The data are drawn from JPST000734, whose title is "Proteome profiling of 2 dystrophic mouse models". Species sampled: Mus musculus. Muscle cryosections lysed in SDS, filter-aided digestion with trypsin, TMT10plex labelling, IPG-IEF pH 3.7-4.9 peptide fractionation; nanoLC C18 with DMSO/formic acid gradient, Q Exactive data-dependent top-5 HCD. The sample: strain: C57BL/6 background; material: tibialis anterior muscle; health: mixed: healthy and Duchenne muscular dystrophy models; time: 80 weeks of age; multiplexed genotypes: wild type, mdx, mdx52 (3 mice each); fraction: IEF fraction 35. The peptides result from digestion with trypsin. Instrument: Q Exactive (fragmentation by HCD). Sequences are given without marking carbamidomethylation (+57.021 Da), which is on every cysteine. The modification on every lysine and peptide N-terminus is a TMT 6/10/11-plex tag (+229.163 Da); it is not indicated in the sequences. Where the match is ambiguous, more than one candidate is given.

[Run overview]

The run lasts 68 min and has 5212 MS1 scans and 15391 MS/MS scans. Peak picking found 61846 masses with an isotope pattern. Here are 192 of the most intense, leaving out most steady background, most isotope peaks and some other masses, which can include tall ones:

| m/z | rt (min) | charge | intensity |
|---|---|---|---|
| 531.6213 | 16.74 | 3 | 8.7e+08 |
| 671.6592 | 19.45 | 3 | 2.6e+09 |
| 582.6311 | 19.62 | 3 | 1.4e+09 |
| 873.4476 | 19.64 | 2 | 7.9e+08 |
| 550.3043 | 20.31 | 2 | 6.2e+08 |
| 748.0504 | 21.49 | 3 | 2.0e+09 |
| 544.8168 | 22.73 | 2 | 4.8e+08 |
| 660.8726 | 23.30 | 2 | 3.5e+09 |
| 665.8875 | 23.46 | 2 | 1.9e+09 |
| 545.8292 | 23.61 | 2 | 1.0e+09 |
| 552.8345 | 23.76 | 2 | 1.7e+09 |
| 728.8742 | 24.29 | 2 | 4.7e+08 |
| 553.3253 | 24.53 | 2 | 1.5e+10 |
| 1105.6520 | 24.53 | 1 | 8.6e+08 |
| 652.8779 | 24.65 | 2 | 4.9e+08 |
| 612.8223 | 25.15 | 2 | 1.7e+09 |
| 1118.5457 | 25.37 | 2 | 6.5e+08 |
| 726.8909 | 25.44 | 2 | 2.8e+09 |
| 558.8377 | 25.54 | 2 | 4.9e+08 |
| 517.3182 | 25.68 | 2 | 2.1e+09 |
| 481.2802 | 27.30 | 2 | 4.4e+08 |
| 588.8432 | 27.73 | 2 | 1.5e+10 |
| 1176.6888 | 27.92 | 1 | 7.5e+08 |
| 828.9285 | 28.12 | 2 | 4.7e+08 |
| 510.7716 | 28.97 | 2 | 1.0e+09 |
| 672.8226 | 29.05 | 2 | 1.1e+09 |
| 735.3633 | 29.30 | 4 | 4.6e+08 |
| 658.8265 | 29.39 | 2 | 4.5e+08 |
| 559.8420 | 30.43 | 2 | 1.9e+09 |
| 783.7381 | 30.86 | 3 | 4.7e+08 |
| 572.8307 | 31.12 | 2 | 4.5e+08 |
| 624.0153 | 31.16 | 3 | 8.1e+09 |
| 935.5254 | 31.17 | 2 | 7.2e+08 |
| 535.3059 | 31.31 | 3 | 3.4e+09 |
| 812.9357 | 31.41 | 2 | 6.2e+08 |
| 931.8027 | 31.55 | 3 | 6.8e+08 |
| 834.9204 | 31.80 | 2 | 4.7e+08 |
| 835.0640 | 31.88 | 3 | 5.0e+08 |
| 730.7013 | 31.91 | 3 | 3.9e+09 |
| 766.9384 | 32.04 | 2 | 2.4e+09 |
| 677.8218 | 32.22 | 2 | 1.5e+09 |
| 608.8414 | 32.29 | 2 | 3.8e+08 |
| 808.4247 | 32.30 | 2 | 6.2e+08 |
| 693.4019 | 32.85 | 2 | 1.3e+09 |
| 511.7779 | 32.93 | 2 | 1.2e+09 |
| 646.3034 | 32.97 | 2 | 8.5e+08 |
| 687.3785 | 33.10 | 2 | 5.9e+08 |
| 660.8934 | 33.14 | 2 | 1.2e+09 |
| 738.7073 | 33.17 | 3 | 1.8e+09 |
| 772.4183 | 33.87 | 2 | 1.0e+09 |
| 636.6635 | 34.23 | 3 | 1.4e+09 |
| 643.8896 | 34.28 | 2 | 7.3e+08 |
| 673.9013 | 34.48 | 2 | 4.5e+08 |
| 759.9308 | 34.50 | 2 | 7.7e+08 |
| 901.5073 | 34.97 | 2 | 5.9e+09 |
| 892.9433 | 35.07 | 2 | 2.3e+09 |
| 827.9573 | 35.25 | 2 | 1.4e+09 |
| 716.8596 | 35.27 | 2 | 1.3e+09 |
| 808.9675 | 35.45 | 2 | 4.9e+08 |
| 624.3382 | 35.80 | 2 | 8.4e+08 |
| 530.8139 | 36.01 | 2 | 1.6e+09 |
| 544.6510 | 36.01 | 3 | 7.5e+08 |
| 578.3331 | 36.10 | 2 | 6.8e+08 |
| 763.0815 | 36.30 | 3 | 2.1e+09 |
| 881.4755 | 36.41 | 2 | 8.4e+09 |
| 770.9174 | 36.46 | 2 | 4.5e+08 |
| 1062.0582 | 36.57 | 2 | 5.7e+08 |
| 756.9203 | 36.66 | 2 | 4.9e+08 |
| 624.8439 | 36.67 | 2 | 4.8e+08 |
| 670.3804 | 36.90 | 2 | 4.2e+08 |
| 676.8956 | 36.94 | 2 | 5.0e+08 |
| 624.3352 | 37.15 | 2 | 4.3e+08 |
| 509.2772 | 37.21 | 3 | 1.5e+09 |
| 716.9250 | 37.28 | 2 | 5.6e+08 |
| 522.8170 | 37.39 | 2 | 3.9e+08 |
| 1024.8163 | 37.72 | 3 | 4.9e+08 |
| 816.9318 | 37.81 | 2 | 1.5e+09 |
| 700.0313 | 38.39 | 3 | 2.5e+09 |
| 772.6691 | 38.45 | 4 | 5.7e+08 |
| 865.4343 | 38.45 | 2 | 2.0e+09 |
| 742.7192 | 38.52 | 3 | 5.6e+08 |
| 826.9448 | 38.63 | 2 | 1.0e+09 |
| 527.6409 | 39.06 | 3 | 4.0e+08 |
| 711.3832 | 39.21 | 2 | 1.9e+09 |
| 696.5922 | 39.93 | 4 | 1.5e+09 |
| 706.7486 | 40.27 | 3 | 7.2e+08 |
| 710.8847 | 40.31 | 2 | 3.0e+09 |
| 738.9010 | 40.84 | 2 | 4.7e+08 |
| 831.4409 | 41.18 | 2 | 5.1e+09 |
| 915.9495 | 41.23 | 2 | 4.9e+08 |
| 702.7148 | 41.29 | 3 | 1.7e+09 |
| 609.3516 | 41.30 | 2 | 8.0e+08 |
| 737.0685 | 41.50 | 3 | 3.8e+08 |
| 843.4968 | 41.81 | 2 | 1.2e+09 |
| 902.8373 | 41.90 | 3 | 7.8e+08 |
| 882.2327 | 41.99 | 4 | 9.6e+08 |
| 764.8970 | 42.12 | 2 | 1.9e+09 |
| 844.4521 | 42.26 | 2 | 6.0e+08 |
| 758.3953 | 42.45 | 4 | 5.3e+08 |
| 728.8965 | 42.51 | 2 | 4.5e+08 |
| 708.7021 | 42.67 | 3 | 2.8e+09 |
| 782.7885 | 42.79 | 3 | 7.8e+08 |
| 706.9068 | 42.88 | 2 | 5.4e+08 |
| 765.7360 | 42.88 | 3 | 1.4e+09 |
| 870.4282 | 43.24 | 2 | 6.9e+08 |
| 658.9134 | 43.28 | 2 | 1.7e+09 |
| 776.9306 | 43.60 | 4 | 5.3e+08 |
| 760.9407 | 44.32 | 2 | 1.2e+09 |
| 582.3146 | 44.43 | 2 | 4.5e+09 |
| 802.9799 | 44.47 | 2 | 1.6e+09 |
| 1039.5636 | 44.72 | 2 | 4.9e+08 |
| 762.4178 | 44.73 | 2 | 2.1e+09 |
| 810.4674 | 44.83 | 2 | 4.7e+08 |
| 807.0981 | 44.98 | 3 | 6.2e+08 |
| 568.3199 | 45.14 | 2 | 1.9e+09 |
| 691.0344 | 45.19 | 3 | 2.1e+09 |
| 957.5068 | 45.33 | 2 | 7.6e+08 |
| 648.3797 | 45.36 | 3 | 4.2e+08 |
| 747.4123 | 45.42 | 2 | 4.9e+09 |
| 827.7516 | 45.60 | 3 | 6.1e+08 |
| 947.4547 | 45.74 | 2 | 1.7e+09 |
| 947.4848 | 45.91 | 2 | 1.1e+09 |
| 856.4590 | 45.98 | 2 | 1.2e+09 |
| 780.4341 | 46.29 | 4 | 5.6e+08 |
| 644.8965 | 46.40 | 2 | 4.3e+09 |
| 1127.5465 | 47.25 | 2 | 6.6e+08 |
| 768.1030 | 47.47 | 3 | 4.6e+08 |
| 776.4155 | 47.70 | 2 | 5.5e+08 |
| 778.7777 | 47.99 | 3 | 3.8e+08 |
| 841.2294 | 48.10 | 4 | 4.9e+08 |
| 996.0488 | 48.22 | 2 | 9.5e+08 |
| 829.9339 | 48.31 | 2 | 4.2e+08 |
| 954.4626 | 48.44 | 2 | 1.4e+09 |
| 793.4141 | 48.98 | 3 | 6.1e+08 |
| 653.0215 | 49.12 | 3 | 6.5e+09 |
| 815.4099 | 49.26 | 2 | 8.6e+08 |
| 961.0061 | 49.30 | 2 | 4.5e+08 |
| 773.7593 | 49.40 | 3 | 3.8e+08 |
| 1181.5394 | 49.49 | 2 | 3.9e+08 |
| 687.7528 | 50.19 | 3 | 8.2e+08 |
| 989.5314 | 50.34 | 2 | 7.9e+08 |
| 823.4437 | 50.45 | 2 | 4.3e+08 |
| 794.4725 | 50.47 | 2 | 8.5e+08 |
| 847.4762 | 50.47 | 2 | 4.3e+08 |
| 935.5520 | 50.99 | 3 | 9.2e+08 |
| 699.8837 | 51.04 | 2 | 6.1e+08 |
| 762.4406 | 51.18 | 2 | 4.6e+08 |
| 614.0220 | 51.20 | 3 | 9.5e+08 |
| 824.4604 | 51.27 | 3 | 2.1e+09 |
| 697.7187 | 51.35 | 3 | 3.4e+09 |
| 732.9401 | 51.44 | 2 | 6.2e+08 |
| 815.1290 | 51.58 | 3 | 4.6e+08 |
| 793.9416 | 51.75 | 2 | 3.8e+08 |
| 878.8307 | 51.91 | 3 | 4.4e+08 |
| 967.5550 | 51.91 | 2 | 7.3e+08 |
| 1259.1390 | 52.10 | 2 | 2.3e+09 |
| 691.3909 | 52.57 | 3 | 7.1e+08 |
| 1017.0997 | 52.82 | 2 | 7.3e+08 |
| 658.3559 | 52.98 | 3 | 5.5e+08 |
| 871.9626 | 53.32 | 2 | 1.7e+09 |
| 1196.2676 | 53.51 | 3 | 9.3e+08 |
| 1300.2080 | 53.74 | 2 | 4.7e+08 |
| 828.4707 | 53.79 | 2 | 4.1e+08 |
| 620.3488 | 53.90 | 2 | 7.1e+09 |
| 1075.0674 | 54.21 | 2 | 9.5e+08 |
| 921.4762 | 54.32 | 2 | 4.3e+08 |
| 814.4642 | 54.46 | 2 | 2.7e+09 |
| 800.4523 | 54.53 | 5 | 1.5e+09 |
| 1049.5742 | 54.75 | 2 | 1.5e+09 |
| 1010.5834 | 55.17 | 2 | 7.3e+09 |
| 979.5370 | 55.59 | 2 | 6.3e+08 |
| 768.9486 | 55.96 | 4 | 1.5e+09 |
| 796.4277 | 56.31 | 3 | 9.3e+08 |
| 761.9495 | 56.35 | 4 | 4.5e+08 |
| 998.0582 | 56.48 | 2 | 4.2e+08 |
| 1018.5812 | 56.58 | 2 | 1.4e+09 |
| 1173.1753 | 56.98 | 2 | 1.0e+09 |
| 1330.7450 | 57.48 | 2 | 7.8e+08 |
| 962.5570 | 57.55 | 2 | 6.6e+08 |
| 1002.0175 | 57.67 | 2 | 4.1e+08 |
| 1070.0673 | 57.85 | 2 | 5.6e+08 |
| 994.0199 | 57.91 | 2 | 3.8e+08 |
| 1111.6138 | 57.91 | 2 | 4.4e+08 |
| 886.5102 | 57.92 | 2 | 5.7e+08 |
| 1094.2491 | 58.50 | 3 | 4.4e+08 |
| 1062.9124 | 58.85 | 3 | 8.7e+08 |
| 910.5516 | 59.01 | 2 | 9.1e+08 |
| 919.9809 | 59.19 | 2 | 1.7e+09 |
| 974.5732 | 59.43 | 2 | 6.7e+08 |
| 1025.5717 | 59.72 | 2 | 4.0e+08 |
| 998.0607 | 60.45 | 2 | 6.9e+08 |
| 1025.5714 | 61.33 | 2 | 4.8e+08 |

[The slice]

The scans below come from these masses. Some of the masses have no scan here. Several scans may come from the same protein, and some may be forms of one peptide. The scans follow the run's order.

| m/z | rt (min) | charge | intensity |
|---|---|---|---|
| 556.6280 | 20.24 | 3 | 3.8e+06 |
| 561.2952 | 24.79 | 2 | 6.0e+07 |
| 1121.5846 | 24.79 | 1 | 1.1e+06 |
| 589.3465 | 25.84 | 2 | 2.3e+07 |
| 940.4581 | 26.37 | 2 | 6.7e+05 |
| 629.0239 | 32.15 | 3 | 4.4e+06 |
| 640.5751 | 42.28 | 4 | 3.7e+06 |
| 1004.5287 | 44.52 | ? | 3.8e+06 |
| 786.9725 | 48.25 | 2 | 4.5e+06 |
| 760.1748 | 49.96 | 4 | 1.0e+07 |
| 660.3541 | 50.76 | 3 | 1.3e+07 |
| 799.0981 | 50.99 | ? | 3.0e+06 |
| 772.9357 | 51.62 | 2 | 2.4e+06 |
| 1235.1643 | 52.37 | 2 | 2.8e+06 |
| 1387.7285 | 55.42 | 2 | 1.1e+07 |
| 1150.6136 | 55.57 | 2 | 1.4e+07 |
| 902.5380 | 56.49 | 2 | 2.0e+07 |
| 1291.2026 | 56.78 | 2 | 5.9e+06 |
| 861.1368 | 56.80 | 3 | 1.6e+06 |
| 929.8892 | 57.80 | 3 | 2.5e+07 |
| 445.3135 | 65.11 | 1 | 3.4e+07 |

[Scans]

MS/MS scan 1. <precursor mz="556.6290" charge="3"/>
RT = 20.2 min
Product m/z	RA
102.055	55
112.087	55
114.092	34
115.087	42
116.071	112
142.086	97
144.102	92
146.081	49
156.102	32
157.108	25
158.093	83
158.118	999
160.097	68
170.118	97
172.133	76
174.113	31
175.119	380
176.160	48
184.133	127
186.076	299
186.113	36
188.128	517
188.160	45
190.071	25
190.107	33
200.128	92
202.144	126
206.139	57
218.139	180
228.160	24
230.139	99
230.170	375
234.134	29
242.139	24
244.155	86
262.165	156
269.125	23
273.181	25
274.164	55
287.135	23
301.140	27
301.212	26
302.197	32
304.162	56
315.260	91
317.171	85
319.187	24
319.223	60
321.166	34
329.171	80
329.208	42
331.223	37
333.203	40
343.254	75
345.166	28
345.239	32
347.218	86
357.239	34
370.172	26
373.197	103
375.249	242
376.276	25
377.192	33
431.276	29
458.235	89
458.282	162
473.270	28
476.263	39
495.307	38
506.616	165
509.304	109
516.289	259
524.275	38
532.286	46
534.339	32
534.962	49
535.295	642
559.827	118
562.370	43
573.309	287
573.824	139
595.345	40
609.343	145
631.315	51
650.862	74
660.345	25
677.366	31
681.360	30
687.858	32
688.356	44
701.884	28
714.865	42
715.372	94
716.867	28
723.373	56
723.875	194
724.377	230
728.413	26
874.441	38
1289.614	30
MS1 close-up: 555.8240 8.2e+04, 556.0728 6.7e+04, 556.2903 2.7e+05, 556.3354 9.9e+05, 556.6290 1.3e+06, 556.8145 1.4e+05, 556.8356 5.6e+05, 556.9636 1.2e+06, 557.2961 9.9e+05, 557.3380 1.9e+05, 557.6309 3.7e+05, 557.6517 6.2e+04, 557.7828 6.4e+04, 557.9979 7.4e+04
Marked peaks: 175.119 y1; 304.162 y2; 343.254 b1; 458.282 b2; 573.309 b3; 660.345 b4; 509.304 b5^2; 573.824 b6^2; 609.343 b7^2; 157.108 y1-H2O; 158.093 y1-NH3; 287.135 y2-NH3; 458.235 y4-CH4SO; 315.260 a1; 535.295 precursor-CH4SO^3; 102.055 imm(E); 112.087 imm(R-NH3); 230.170 intact tag
Shortlist:
#1 IDDSKEAM[Oxidation]ER, 0.99

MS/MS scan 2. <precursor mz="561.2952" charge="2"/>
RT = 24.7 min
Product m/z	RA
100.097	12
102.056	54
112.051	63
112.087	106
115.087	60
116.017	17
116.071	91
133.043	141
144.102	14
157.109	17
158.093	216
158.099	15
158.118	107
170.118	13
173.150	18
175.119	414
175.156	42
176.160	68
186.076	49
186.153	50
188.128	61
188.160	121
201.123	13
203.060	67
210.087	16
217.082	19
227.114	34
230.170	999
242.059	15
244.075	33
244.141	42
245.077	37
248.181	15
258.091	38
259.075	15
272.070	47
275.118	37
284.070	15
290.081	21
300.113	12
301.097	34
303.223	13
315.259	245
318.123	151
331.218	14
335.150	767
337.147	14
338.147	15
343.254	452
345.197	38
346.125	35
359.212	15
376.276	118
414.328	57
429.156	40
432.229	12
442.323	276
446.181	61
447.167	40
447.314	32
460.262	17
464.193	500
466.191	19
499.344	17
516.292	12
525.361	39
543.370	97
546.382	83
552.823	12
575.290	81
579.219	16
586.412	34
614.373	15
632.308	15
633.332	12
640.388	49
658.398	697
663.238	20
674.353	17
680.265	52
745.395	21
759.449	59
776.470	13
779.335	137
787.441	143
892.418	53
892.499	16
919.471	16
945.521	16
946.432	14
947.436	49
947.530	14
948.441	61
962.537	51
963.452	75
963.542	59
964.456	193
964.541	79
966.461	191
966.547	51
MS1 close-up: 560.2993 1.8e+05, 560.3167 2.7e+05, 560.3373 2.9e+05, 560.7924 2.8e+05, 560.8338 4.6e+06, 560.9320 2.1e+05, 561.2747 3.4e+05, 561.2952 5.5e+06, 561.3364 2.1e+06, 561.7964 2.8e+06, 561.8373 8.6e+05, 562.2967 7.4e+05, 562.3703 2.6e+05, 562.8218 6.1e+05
Marked peaks: 175.119 y1; 335.150 y2; 464.193 y3; 579.219 y4; 680.265 y5; 779.335 y6; 343.254 b1; 442.323 b2; 543.370 b3; 658.398 b4; 787.441 b5; 157.109 y1-H2O; 158.093 y1-NH3; 318.123 y2-NH3; 446.181 y3-H2O; 447.167 y3-NH3; 663.238 y5-NH3; 525.361 b3-H2O; 640.388 b4-H2O; 315.259 a1; 414.328 a2; 759.449 a5; 201.123 VT internal; 217.082 TD internal; 245.077 DE internal; 272.070 EC-H2O internal; 290.081 EC internal; 346.125 TDE internal; 102.056 imm(E); 112.087 imm(R-NH3); 133.043 imm(C(cam)); 230.170 intact tag
Shortlist:
#1 LVTDECR, 0.99

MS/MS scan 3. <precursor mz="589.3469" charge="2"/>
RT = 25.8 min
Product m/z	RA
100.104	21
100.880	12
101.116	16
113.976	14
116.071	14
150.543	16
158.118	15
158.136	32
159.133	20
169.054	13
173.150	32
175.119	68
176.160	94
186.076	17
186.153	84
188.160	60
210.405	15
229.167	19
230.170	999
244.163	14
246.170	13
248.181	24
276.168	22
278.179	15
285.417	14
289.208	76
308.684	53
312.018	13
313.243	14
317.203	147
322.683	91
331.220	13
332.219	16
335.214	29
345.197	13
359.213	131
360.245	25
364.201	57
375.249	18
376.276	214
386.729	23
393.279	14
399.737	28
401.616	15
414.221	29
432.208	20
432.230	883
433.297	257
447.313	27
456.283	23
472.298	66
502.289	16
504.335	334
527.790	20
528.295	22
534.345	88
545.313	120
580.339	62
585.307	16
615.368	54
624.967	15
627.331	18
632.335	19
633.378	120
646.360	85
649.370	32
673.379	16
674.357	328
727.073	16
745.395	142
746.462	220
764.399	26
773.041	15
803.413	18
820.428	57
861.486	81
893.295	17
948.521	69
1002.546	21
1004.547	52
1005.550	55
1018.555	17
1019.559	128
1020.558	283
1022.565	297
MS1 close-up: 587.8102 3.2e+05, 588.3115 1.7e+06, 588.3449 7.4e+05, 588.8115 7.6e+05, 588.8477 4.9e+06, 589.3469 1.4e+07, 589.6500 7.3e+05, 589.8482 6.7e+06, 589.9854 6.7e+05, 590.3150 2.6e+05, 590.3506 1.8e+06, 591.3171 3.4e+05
Marked peaks: 376.276 y1; 433.297 y2; 504.335 y3; 633.378 y4; 746.462 y5; 861.486 y6; 317.203 b1; 432.230 b2; 545.313 b3; 674.357 b4; 745.395 b5; 615.368 y4-H2O; 414.221 b2-H2O; 289.208 a1; 646.360 a4; 580.339 precursor-H2O^2; 230.170 intact tag
Shortlist:
#1 SDLEAGK, 0.99

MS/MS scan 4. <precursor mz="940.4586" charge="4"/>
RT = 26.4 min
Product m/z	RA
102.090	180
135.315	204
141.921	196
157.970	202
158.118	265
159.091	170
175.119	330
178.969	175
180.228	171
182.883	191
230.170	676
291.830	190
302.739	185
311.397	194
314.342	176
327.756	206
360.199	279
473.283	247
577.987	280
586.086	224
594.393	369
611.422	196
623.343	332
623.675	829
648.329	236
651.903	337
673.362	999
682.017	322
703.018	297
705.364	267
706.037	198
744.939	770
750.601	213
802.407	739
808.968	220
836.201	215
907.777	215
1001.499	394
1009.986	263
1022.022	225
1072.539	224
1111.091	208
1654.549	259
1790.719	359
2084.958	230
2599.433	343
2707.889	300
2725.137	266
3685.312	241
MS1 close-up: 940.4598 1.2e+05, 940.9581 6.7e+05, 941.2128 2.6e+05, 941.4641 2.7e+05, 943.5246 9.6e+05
Marked peaks: 175.119 y1; 360.199 y3; 473.283 y4; 673.362 y6; 802.407 y7; 1001.499 y9; 1072.539 y10; 594.393 b4^2; 651.903 b5^2; 744.939 b7^2; 808.968 b8^2; 577.987 b9^3; 230.170 intact tag
Shortlist:
#1 KKQDDADQDM[Oxidation]MMAGMASQ[Deamidated]AAQEAELNAR, 0.25
#2 KKQDDADQDMMMAGM[Oxidation]ASQAAQEAELNAR with an M+1 precursor, 0.20
#3 KKQDDADQDMMM[Oxidation]AGMASQAAQEAELNAR with an M+1 precursor, 0.15
#4 KKQDDADQDMM[Oxidation]MAGMASQAAQEAELNAR with an M+1 precursor, 0.15

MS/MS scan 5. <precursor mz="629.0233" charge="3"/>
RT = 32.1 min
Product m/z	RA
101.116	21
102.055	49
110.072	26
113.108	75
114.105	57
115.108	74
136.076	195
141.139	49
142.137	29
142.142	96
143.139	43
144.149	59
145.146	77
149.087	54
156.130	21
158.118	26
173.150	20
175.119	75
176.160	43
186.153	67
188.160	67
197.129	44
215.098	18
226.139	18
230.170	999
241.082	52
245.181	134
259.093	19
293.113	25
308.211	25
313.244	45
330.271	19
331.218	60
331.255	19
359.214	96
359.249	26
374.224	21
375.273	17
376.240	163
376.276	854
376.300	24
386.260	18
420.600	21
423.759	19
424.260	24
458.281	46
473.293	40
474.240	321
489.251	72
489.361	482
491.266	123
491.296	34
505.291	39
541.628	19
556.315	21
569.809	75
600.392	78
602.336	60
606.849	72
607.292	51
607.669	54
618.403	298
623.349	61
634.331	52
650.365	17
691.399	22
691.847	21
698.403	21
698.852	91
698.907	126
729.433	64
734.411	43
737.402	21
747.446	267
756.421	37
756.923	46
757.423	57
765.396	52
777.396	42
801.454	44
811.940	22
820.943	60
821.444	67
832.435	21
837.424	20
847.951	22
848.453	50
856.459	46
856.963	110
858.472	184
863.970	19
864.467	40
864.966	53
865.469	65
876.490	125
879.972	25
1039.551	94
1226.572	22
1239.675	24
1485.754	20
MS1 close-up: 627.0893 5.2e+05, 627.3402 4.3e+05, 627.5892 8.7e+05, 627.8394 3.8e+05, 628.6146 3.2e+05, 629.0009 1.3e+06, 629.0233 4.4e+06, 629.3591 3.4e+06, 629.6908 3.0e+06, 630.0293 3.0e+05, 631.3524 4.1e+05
Marked peaks: 376.276 y1; 489.361 y2; 245.181 y2^2; 618.403 y3; 747.446 y4; 374.224 y4^2; 876.490 y5; 505.291 b5^2; 569.809 b6^2; 634.331 b7^2; 698.852 b8^2; 359.249 y1-NH3; 600.392 y3-H2O; 729.433 y4-H2O; 858.472 y5-H2O; 623.349 precursor-NH3^3; 102.055 imm(E); 230.170 intact tag
Shortlist:
#1 KAAELEEELK with a calcium ion in place of two protons (+37.947 Da) (unlocalised), 0.90

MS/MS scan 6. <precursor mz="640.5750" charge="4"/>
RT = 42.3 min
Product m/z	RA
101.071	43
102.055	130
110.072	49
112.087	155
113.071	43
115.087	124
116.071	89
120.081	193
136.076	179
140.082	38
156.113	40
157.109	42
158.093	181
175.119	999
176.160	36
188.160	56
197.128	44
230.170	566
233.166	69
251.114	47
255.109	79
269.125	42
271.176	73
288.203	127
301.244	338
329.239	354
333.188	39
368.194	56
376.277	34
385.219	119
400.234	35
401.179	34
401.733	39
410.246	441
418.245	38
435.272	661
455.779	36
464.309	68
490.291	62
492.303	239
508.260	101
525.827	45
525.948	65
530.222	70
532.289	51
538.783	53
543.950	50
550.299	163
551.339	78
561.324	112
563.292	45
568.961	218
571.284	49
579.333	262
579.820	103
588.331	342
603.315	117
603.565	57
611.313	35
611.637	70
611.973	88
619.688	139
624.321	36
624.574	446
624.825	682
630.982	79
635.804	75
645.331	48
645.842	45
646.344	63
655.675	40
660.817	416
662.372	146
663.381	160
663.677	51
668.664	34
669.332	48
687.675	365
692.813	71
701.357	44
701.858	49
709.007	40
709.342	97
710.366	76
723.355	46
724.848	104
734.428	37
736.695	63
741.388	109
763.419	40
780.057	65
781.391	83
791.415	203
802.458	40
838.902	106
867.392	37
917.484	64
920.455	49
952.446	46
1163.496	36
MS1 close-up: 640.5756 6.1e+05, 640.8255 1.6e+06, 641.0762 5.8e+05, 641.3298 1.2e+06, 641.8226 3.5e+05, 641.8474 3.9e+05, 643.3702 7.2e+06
Marked peaks: 175.119 y1; 288.203 y2; 435.272 y3; 550.299 y4; 663.381 y5; 410.246 y6^2; 588.331 y9^2; 645.842 y10^2; 710.366 y11^2; 525.948 y12^3; 568.961 y13^3; 611.973 y14^3; 329.239 b1; 492.303 b2; 579.333 b3; 692.813 b9^2; 709.007 b15^3; 157.109 y1-H2O; 158.093 y1-NH3; 271.176 y2-NH3; 418.245 y3-NH3; 532.289 y4-H2O; 802.458 y6-NH3; 401.733 y6-NH3^2; 917.484 y7-NH3; 579.820 y9-NH3^2; 701.357 y11-H2O^2; 701.858 y11-NH3^2; 561.324 b3-H2O; 662.372 b4-CH4SO; 791.415 b5-CH4SO; 920.455 b6-CH4SO; 301.244 a1; 464.309 a2; 551.339 a3; 624.574 precursor-CH4SO^4; 385.219 IDR internal; 401.179 RED internal; 530.222 ERED internal; 101.071 imm(Q); 102.055 imm(E); 112.087 imm(R-NH3); 120.081 imm(F); 136.076 imm(Y); 230.170 intact tag; 624.825 precursor-CH4SO^4 13C; 646.344 y10^2 13C; 709.342 b15^3 13C
Shortlist:
#1 VYSM[Oxidation]EEREDQIDRLDFIR, 0.99

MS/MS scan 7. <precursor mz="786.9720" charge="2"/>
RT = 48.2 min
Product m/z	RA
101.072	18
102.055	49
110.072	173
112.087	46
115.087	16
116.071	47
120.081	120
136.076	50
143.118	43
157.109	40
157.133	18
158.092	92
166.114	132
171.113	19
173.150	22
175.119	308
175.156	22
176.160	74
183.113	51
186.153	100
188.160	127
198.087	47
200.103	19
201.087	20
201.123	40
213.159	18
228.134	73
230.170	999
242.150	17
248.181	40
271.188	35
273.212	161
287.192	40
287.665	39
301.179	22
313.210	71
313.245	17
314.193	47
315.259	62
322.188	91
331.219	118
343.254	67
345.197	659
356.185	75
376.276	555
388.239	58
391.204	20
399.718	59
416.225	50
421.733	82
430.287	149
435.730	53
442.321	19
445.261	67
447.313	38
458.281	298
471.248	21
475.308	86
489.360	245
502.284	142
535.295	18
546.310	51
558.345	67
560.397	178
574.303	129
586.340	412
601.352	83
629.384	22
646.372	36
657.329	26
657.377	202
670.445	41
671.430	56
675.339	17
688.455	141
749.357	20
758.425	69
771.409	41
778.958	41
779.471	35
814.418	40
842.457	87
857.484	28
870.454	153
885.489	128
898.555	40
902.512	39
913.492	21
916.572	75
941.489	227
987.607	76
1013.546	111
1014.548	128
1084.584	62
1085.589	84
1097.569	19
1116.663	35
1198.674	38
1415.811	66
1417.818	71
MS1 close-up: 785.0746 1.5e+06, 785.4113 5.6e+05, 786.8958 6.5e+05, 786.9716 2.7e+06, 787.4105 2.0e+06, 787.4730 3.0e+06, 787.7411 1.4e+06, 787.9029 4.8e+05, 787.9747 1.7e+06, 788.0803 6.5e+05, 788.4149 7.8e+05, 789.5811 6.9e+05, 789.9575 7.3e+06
Marked peaks: 376.276 y1; 489.360 y2; 560.397 y3; 688.455 y4; 916.572 y6; 987.607 y7; 345.197 b1; 458.281 b2; 586.340 b3; 657.377 b4; 885.489 b6; 1013.546 b7; 1084.584 b8; 670.445 y4-H2O; 671.430 y4-NH3; 898.555 y6-H2O; 430.287 a2; 629.384 a4; 101.072 imm(Q); 102.055 imm(E); 230.170 intact tag; 1014.548 b7 13C
Shortlist:
#1 DLQAEVQALK, 0.99

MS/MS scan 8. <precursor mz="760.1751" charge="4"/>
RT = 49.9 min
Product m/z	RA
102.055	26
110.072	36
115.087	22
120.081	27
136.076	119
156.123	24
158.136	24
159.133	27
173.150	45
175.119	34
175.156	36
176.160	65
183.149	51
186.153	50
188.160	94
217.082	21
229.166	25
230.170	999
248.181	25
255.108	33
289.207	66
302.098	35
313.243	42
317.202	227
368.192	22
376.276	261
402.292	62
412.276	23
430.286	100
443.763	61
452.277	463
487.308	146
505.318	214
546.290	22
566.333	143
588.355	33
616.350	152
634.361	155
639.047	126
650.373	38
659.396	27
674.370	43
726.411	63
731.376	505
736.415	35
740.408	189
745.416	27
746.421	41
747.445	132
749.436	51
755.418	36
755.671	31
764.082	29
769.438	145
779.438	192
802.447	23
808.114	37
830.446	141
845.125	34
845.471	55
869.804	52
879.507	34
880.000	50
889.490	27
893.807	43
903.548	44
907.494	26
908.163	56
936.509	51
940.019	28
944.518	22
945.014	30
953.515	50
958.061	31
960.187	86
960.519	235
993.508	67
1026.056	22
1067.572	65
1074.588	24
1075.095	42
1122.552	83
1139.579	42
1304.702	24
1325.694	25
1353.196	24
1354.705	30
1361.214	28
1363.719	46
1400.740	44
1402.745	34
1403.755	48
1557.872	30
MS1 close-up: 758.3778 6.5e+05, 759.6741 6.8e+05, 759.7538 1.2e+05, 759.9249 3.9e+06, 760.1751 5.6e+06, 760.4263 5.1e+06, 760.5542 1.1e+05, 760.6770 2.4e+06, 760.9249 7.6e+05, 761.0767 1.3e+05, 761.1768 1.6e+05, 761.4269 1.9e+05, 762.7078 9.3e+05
Marked peaks: 376.276 y1; 505.318 y2; 634.361 y3; 747.445 y4; 903.548 y5; 452.277 y5^2; 566.333 y7^2; 674.370 y9^2; 1557.872 y11; 779.438 y11^2; 958.061 y12^2; 639.047 y12^3; 736.415 y14^3; 769.438 y15^3; 869.804 y18^3; 907.494 y19^3; 317.202 b1; 430.286 b2; 487.308 b3; 616.350 b4; 731.376 b5; 830.446 b6; 993.508 b7; 1122.552 b8; 740.408 b9^2; 845.471 b11^2; 953.515 b13^2; 1067.572 b15^2; 764.082 b16^3; 443.763 y5-NH3^2; 412.276 b2-H2O; 289.207 a1; 402.292 a2; 588.355 a4; 802.447 a6; 755.418 precursor-H2O^4; 755.671 precursor-NH3^4; 217.082 SE internal; 302.098 GED internal; 650.373 YEK internal; 749.436 VYEK internal; 102.055 imm(E); 136.076 imm(Y); 230.170 intact tag
Shortlist:
#1 SIGEDVYEKPISELDRLEEK with an M+1 precursor, 0.99

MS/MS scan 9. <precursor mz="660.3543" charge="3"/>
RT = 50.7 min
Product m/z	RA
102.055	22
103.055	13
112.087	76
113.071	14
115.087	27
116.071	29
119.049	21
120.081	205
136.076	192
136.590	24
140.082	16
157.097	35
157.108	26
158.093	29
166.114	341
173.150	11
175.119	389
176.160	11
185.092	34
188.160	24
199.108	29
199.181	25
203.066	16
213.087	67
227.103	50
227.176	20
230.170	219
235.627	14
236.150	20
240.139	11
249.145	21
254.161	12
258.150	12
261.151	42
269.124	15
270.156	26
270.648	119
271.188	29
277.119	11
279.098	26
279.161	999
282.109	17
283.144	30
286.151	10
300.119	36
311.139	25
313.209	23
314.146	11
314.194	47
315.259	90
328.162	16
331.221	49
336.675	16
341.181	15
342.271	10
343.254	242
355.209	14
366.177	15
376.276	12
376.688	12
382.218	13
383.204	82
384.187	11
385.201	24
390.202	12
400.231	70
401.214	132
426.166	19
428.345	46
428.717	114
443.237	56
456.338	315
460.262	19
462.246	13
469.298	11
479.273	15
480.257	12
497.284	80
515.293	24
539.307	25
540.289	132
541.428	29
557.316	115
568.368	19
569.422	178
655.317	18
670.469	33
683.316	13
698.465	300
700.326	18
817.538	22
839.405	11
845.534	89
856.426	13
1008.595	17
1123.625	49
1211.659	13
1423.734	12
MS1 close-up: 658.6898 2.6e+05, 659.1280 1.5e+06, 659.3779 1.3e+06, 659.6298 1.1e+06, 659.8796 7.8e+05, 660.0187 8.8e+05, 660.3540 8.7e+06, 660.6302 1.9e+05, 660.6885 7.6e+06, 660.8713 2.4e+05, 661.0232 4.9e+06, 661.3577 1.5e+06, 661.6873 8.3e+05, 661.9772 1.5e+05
Marked peaks: 175.119 y1; 331.221 y2; 166.114 y2^2; 460.262 y3; 557.316 y4; 279.161 y4^2; 336.675 y5^2; 385.201 y6^2; 856.426 y7; 428.717 y7^2; 343.254 b1; 456.338 b2; 569.422 b3; 698.465 b4; 845.534 b5; 1008.595 b6; 1123.625 b7; 157.108 y1-H2O; 158.093 y1-NH3; 313.209 y2-H2O; 314.194 y2-NH3; 443.237 y3-NH3; 539.307 y4-H2O; 540.289 y4-NH3; 270.156 y4-H2O^2; 270.648 y4-NH3^2; 655.317 y5-NH3; 328.162 y5-NH3^2; 376.688 y6-NH3^2; 839.405 y7-NH3; 315.259 a1; 428.345 a2; 541.428 a3; 670.469 a4; 817.538 a5; 157.097 SP-CO internal; 185.092 SP internal; 199.108 PE-CO internal; 199.181 LI-CO internal; 203.066 DS internal; 213.087 PD internal; 227.103 PE internal; 227.176 LI internal; 277.119 EF internal; 279.098 YD internal; 282.109 DSP-H2O internal; 283.144 FY-CO internal; 286.151 ER internal; 300.119 DSP internal; 311.139 FY internal; 383.204 PER internal; 390.202 IEF internal; 426.166 FYD internal; 102.055 imm(E); 112.087 imm(R-NH3); 120.081 imm(F); 136.076 imm(Y); 230.170 intact tag
Shortlist:
#1 LLIEFYDSPDPERR, 0.99

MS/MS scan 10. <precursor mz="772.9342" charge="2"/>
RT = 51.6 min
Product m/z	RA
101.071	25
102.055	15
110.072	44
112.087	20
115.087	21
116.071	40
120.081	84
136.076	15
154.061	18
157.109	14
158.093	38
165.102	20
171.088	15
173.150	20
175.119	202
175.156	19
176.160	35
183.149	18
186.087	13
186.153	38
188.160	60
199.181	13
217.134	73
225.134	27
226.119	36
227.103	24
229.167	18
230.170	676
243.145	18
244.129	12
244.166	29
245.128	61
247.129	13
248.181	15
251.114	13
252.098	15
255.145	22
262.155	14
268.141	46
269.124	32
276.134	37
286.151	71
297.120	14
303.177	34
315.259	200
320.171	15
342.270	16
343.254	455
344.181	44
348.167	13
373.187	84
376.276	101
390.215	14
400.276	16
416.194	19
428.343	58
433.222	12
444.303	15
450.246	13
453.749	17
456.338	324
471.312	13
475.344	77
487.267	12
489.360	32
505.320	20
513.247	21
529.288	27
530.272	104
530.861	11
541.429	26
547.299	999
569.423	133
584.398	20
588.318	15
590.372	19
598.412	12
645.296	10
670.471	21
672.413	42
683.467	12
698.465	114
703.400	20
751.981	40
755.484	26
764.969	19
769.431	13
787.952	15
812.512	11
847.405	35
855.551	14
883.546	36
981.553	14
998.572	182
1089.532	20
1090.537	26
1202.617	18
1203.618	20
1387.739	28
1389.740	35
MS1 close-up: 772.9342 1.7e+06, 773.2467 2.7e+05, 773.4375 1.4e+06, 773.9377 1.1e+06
Marked peaks: 175.119 y1; 303.177 y2; 450.246 y3; 547.299 y4; 847.405 y7; 1089.532 y9; 1202.617 y10; 343.254 b1; 456.338 b2; 569.423 b3; 698.465 b4; 755.484 b5; 883.546 b6; 998.572 b7; 157.109 y1-H2O; 158.093 y1-NH3; 286.151 y2-NH3; 433.222 y3-NH3; 529.288 y4-H2O; 530.272 y4-NH3; 645.296 y5-NH3; 981.553 b7-NH3; 315.259 a1; 428.343 a2; 541.429 a3; 670.471 a4; 855.551 a6; 186.087 GQ internal; 217.134 PF-CO internal; 245.128 PF internal; 276.134 FQ internal; 373.187 PFQ internal; 101.071 imm(Q); 102.055 imm(E); 112.087 imm(R-NH3); 120.081 imm(F); 230.170 intact tag; 1090.537 y9 13C; 1203.618 y10 13C
Shortlist:
#1 LILEGQDPFQR, 0.99

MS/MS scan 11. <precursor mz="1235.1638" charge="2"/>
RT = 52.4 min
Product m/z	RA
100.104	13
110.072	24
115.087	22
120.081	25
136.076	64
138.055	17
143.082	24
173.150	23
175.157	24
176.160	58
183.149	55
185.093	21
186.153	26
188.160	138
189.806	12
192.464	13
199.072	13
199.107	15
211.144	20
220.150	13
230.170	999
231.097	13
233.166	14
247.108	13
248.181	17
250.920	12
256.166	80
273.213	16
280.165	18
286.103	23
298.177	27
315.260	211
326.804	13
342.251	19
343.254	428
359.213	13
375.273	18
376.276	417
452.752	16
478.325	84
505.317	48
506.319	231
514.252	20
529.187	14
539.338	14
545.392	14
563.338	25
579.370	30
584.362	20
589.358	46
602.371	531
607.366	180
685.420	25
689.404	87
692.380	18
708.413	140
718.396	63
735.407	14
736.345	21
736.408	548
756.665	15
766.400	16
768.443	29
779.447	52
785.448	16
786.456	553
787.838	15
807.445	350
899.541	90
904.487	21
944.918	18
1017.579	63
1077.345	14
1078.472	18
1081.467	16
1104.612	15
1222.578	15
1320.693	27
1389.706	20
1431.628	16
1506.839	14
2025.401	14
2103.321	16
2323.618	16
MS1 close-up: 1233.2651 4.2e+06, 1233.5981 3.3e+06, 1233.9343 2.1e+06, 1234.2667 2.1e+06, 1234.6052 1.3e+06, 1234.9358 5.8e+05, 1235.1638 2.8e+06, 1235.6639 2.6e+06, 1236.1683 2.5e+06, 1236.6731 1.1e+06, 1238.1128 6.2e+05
Marked peaks: 376.276 y1; 505.317 y2; 602.371 y3; 689.404 y4; 786.456 y5; 899.541 y6; 343.254 b1; 506.319 b2; 607.366 b3; 736.408 b4; 807.445 b5; 1017.579 b7; 1104.612 b8; 1320.693 b10; 584.362 y3-H2O; 768.443 y5-H2O; 589.358 b3-H2O; 718.396 b4-H2O; 1389.706 b11-H2O; 315.260 a1; 478.325 a2; 579.370 a3; 708.413 a4; 779.447 a5; 183.149 PL-CO internal; 185.093 PS internal; 211.144 PL internal; 231.097 TE internal; 280.165 PLS-H2O internal; 298.177 PLS internal; 514.252 PLSSE internal; 136.076 imm(Y); 230.170 intact tag
Shortlist:
#1 LYTEAPLSSESYLPSPEK, 0.99

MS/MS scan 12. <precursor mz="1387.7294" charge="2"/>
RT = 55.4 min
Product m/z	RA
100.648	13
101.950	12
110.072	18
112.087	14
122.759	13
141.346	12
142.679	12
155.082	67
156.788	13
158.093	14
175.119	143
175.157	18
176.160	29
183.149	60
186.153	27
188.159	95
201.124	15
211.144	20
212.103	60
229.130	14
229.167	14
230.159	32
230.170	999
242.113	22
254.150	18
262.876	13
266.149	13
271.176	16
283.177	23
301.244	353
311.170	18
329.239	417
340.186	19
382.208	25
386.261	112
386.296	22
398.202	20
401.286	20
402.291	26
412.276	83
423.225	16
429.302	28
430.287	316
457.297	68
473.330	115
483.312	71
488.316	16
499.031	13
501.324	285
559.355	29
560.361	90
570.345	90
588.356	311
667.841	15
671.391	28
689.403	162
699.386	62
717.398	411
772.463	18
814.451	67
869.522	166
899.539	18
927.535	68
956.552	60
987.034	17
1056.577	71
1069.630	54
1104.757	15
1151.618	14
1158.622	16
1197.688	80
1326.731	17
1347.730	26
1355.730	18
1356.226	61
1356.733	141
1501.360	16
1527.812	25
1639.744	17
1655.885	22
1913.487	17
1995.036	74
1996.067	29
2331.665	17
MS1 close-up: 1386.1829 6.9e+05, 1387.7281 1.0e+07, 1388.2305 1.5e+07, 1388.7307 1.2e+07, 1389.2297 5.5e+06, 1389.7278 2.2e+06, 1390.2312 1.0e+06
Marked peaks: 175.119 y1; 401.286 y3; 488.316 y4; 559.355 y5; 772.463 y8; 869.522 y9; 956.552 y10; 1069.630 y11; 1197.688 y13; 1326.731 y14; 329.239 b1; 430.287 b2; 501.324 b3; 588.356 b4; 717.398 b5; 814.451 b6; 927.535 b7; 1056.577 b8; 158.093 y1-NH3; 271.176 y2-NH3; 412.276 b2-H2O; 483.312 b3-H2O; 570.345 b4-H2O; 699.386 b5-H2O; 301.244 a1; 402.291 a2; 473.330 a3; 560.361 a4; 689.403 a5; 899.539 a7; 1355.730 precursor-CH4SO^2; 155.082 PG internal; 183.149 PL-CO internal; 201.124 LS internal; 211.144 PL internal; 212.103 PGG internal; 242.113 SPG internal; 311.170 PGGV internal; 340.186 EPL internal; 382.208 PGGVA internal; 112.087 imm(R-NH3); 230.170 intact tag
Shortlist:
#1 VTASEPLETM[Oxidation]GSEGALSPGGVASLLR, 0.99

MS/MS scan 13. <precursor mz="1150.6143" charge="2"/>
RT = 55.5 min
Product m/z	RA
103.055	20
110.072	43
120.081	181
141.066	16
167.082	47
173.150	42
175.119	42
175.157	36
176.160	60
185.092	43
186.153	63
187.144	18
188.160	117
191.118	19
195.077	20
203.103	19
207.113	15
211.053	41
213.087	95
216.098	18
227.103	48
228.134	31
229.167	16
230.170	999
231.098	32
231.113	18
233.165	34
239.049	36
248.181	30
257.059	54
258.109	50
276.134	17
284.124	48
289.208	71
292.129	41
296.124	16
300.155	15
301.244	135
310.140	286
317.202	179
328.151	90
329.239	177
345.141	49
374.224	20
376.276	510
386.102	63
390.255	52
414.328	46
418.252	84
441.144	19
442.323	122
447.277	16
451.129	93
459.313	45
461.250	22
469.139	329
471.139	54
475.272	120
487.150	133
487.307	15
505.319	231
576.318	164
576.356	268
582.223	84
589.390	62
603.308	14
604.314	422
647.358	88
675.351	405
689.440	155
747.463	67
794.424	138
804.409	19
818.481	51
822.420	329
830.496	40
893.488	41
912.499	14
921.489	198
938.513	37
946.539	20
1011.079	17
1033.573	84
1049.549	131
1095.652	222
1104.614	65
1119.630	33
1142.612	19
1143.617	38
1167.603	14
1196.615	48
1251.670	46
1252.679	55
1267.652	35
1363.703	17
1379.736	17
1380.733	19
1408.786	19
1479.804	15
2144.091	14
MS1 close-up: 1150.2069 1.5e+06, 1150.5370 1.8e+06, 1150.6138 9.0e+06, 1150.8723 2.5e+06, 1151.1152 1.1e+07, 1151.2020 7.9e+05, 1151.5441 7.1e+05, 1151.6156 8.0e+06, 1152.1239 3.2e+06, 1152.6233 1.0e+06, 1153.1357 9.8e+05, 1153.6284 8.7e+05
Marked peaks: 376.276 y1; 505.319 y2; 576.356 y3; 689.440 y4; 818.481 y5; 946.539 y6; 1033.573 y7; 1104.614 y8; 1251.670 y9; 1379.736 y10; 317.202 b1; 418.252 b2; 475.272 b3; 604.314 b4; 675.351 b5; 822.420 b6; 921.489 b7; 1049.549 b8; 1196.615 b9; 1267.652 b10; 487.307 y2-H2O; 804.409 b6-H2O; 289.208 a1; 390.255 a2; 447.277 a3; 576.318 a4; 647.358 a5; 794.424 a6; 893.488 a7; 216.098 SQ internal; 228.134 VQ internal; 258.109 QE internal; 276.134 QF internal; 345.141 SQE internal; 120.081 imm(F); 230.170 intact tag; 1252.679 y9 13C; 1380.733 y10 13C
Shortlist:
#1 STGEAFVQFASQEIAEK, 0.99

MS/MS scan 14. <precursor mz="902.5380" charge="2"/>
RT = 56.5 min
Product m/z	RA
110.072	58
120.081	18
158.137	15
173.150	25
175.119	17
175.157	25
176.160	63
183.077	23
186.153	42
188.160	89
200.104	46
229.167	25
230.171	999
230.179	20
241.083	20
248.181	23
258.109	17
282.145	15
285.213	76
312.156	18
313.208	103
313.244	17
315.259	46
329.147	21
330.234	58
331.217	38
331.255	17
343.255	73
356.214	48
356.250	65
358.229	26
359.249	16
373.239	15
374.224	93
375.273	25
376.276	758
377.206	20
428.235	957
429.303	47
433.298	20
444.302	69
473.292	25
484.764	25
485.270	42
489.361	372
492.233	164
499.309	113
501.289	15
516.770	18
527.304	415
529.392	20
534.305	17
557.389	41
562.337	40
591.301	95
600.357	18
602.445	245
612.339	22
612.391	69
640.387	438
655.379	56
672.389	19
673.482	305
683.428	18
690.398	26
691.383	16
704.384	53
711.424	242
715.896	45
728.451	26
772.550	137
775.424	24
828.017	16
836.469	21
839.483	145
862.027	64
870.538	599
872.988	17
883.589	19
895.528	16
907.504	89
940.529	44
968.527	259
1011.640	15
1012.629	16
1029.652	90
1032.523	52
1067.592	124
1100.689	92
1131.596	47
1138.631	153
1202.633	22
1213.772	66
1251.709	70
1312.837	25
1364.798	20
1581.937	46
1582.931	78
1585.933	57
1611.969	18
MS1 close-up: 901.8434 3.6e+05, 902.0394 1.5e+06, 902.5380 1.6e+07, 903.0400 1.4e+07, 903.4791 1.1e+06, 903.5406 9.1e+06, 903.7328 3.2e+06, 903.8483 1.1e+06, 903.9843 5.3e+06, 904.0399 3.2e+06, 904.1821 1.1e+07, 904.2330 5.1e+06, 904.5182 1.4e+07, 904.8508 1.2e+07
Marked peaks: 376.276 y1; 489.361 y2; 602.445 y3; 673.482 y4; 772.550 y5; 1029.652 y7; 1100.689 y8; 1213.772 y9; 1312.837 y10; 377.206 b1; 492.233 b2; 591.301 b3; 704.384 b4; 775.424 b5; 1032.523 b7; 1131.596 b8; 1202.633 b9; 359.249 y1-NH3; 883.589 y6-H2O; 1011.640 y7-H2O; 1012.629 y7-NH3; 428.235 b2-CH4SO; 527.304 b3-CH4SO; 640.387 b4-CH4SO; 711.424 b5-CH4SO; 839.483 b6-CH4SO; 968.527 b7-CH4SO; 1067.592 b8-CH4SO; 1138.631 b9-CH4SO; 1251.709 b10-CH4SO; 1364.798 b11-CH4SO; 870.538 precursor-CH4SO^2; 329.147 AQE internal; 230.171 intact tag
Shortlist:
#1 M[Oxidation]DVLAQEVALLK, 0.99

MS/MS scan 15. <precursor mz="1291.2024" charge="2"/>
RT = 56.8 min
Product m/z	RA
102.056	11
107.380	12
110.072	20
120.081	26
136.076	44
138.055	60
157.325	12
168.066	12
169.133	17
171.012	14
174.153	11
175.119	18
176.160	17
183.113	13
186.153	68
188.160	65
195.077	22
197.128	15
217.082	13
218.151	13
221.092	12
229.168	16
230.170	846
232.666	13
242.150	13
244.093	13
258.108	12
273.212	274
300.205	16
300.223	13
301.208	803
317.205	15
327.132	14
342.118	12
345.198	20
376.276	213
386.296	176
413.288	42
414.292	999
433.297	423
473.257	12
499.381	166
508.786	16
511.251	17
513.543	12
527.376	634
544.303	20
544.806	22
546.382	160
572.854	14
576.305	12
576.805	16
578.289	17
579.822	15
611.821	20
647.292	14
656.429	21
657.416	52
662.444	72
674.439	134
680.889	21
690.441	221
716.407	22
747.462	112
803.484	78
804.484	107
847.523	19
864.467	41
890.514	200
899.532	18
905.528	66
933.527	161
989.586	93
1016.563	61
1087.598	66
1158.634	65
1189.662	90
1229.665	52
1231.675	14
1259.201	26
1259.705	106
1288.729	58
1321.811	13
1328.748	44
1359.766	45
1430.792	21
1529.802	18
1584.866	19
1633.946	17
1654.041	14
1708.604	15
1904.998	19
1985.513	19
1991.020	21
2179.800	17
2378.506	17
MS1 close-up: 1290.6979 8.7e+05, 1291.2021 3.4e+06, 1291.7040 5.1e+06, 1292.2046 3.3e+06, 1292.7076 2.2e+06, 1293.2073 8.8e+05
Marked peaks: 376.276 y1; 433.297 y2; 546.382 y3; 674.439 y4; 803.484 y5; 890.514 y6; 989.586 y7; 1189.662 y9; 1288.729 y10; 1359.766 y11; 1430.792 y12; 301.208 b1; 414.292 b2; 527.376 b3; 690.441 b4; 747.462 b5; 804.484 b6; 933.527 b7; 656.429 y4-H2O; 657.416 y4-NH3; 1991.020 y18-CH4SO; 1016.563 b8-CH4SO; 1087.598 b9-CH4SO; 1158.634 b10-CH4SO; 1328.748 b12-CH4SO; 273.212 a1; 386.296 a2; 499.381 a3; 662.444 a4; 905.528 a7; 1259.201 precursor-CH4SO^2; 217.082 SE internal; 221.092 YG internal; 242.150 QL internal; 244.093 GGE internal; 258.108 EQ internal; 102.056 imm(E); 136.076 imm(Y); 230.170 intact tag
Shortlist:
#1 ALIYGGEM[Oxidation]AAAVAEVSEQLGK, 0.99

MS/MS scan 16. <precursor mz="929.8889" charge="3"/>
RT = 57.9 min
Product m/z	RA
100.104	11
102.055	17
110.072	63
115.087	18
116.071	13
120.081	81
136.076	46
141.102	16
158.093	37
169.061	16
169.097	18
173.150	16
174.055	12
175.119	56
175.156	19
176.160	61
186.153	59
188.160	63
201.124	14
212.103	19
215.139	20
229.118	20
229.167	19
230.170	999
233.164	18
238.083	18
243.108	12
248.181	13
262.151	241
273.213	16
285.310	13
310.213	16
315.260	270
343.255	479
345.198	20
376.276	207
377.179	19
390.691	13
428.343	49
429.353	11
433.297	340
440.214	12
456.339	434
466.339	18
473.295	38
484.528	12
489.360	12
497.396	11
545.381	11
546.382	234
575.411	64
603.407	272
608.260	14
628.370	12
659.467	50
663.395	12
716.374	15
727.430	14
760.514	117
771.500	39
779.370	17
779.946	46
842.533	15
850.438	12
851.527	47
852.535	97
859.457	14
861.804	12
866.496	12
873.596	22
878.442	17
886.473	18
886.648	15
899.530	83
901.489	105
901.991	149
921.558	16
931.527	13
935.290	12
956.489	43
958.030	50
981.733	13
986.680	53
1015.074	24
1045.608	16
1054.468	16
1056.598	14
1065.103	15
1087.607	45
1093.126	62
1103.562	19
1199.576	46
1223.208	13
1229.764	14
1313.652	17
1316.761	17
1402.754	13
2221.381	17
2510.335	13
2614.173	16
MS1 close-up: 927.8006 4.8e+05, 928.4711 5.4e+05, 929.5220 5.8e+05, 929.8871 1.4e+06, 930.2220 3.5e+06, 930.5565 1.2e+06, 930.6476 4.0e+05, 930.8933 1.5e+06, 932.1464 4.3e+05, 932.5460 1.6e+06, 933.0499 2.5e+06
Marked peaks: 376.276 y1; 433.297 y2; 546.382 y3; 659.467 y4; 760.514 y5; 873.596 y6; 986.680 y7; 1229.764 y9; 851.527 y11^2; 1093.126 y16^2; 1223.208 y18^2; 343.255 b1; 456.339 b2; 603.407 b3; 771.500 b5; 842.533 b6; 779.946 b10^2; 901.489 b12^2; 958.030 b13^2; 1065.103 b15^2; 1056.598 b15-NH3^2; 315.260 a1; 428.343 a2; 575.411 a3; 141.102 PA-CO internal; 169.097 PA internal; 201.124 DL-CO internal; 215.139 IT internal; 229.118 DL internal; 473.295 DK internal; 716.374 DKDQ internal; 102.055 imm(E); 120.081 imm(F); 230.170 intact tag; 901.991 b12^2 13C
Shortlist:
#1 IIFPAAEDKDQDLITIIGK, 0.99

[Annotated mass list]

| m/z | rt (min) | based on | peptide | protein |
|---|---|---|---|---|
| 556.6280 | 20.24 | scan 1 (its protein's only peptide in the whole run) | IDDSKEAM[Oxidation]ER | Tra2a (rests on one peptide) |
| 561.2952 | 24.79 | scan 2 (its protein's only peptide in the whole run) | LVTDECR | Nt5c3a (rests on one peptide) |
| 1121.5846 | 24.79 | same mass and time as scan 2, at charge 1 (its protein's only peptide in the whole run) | LVTDECR | Nt5c3a (rests on one peptide) |
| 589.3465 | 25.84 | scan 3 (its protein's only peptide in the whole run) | SDLEAGK | Scn4a (or a close relative) (rests on one peptide) |
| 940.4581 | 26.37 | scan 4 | KKQDDADQDM[Oxidation]MMAGMASQ[Deamidated]AAQEAELNAR (only a guess) | a variant or close relative of Lamc1, if the peptide is right |
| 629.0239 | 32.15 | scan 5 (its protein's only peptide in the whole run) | KAAELEEELK, carrying a calcium ion in place of two protons (+37.947 Da) at an undetermined site | Ppp1r12c (rests on one peptide) |
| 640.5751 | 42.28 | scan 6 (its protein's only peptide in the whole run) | VYSM[Oxidation]EEREDQIDRLDFIR | Mfn1 (rests on one peptide) |
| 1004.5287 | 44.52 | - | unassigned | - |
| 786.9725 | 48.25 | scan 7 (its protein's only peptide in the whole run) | DLQAEVQALK | Filip1 (rests on one peptide) |
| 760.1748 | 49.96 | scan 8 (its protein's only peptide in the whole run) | SIGEDVYEKPISELDRLEEK with an M+1 precursor | Filip1 (rests on one peptide) |
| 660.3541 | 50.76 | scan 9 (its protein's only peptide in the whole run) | LLIEFYDSPDPERR | Agpat5 (rests on one peptide) |
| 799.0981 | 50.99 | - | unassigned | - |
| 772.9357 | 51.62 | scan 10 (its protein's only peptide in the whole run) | LILEGQDPFQR | Usp38 (rests on one peptide) |
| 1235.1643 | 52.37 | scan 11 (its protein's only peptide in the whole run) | LYTEAPLSSESYLPSPEK | Plcl1 (rests on one peptide) |
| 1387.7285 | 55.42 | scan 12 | VTASEPLETM[Oxidation]GSEGALSPGGVASLLR | C4b |
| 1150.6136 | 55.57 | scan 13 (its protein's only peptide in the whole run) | STGEAFVQFASQEIAEK | Hnrnph1 (or a close relative) (rests on one peptide) |
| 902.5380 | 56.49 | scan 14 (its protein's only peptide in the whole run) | M[Oxidation]DVLAQEVALLK | Clec3b (rests on one peptide) |
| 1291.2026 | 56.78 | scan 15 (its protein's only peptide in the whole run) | ALIYGGEM[Oxidation]AAAVAEVSEQLGK | Slc27a1 (rests on one peptide) |
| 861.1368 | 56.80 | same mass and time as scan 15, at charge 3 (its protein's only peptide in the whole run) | ALIYGGEM[Oxidation]AAAVAEVSEQLGK | Slc27a1 (rests on one peptide) |
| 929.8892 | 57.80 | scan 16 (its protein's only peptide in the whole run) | IIFPAAEDKDQDLITIIGK | Hdlbp (rests on one peptide) |
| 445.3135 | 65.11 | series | probably a PEG-type polymer or detergent, one of a series 44.026 Da apart in neutral mass | - |

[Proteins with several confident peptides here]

- Scans 7 and 8: 2 peptides of Filamin-A-interacting protein 1 (Filip1, Q9CS72). These scans cover residues 138-157 and 719-728 of its 1214 residues.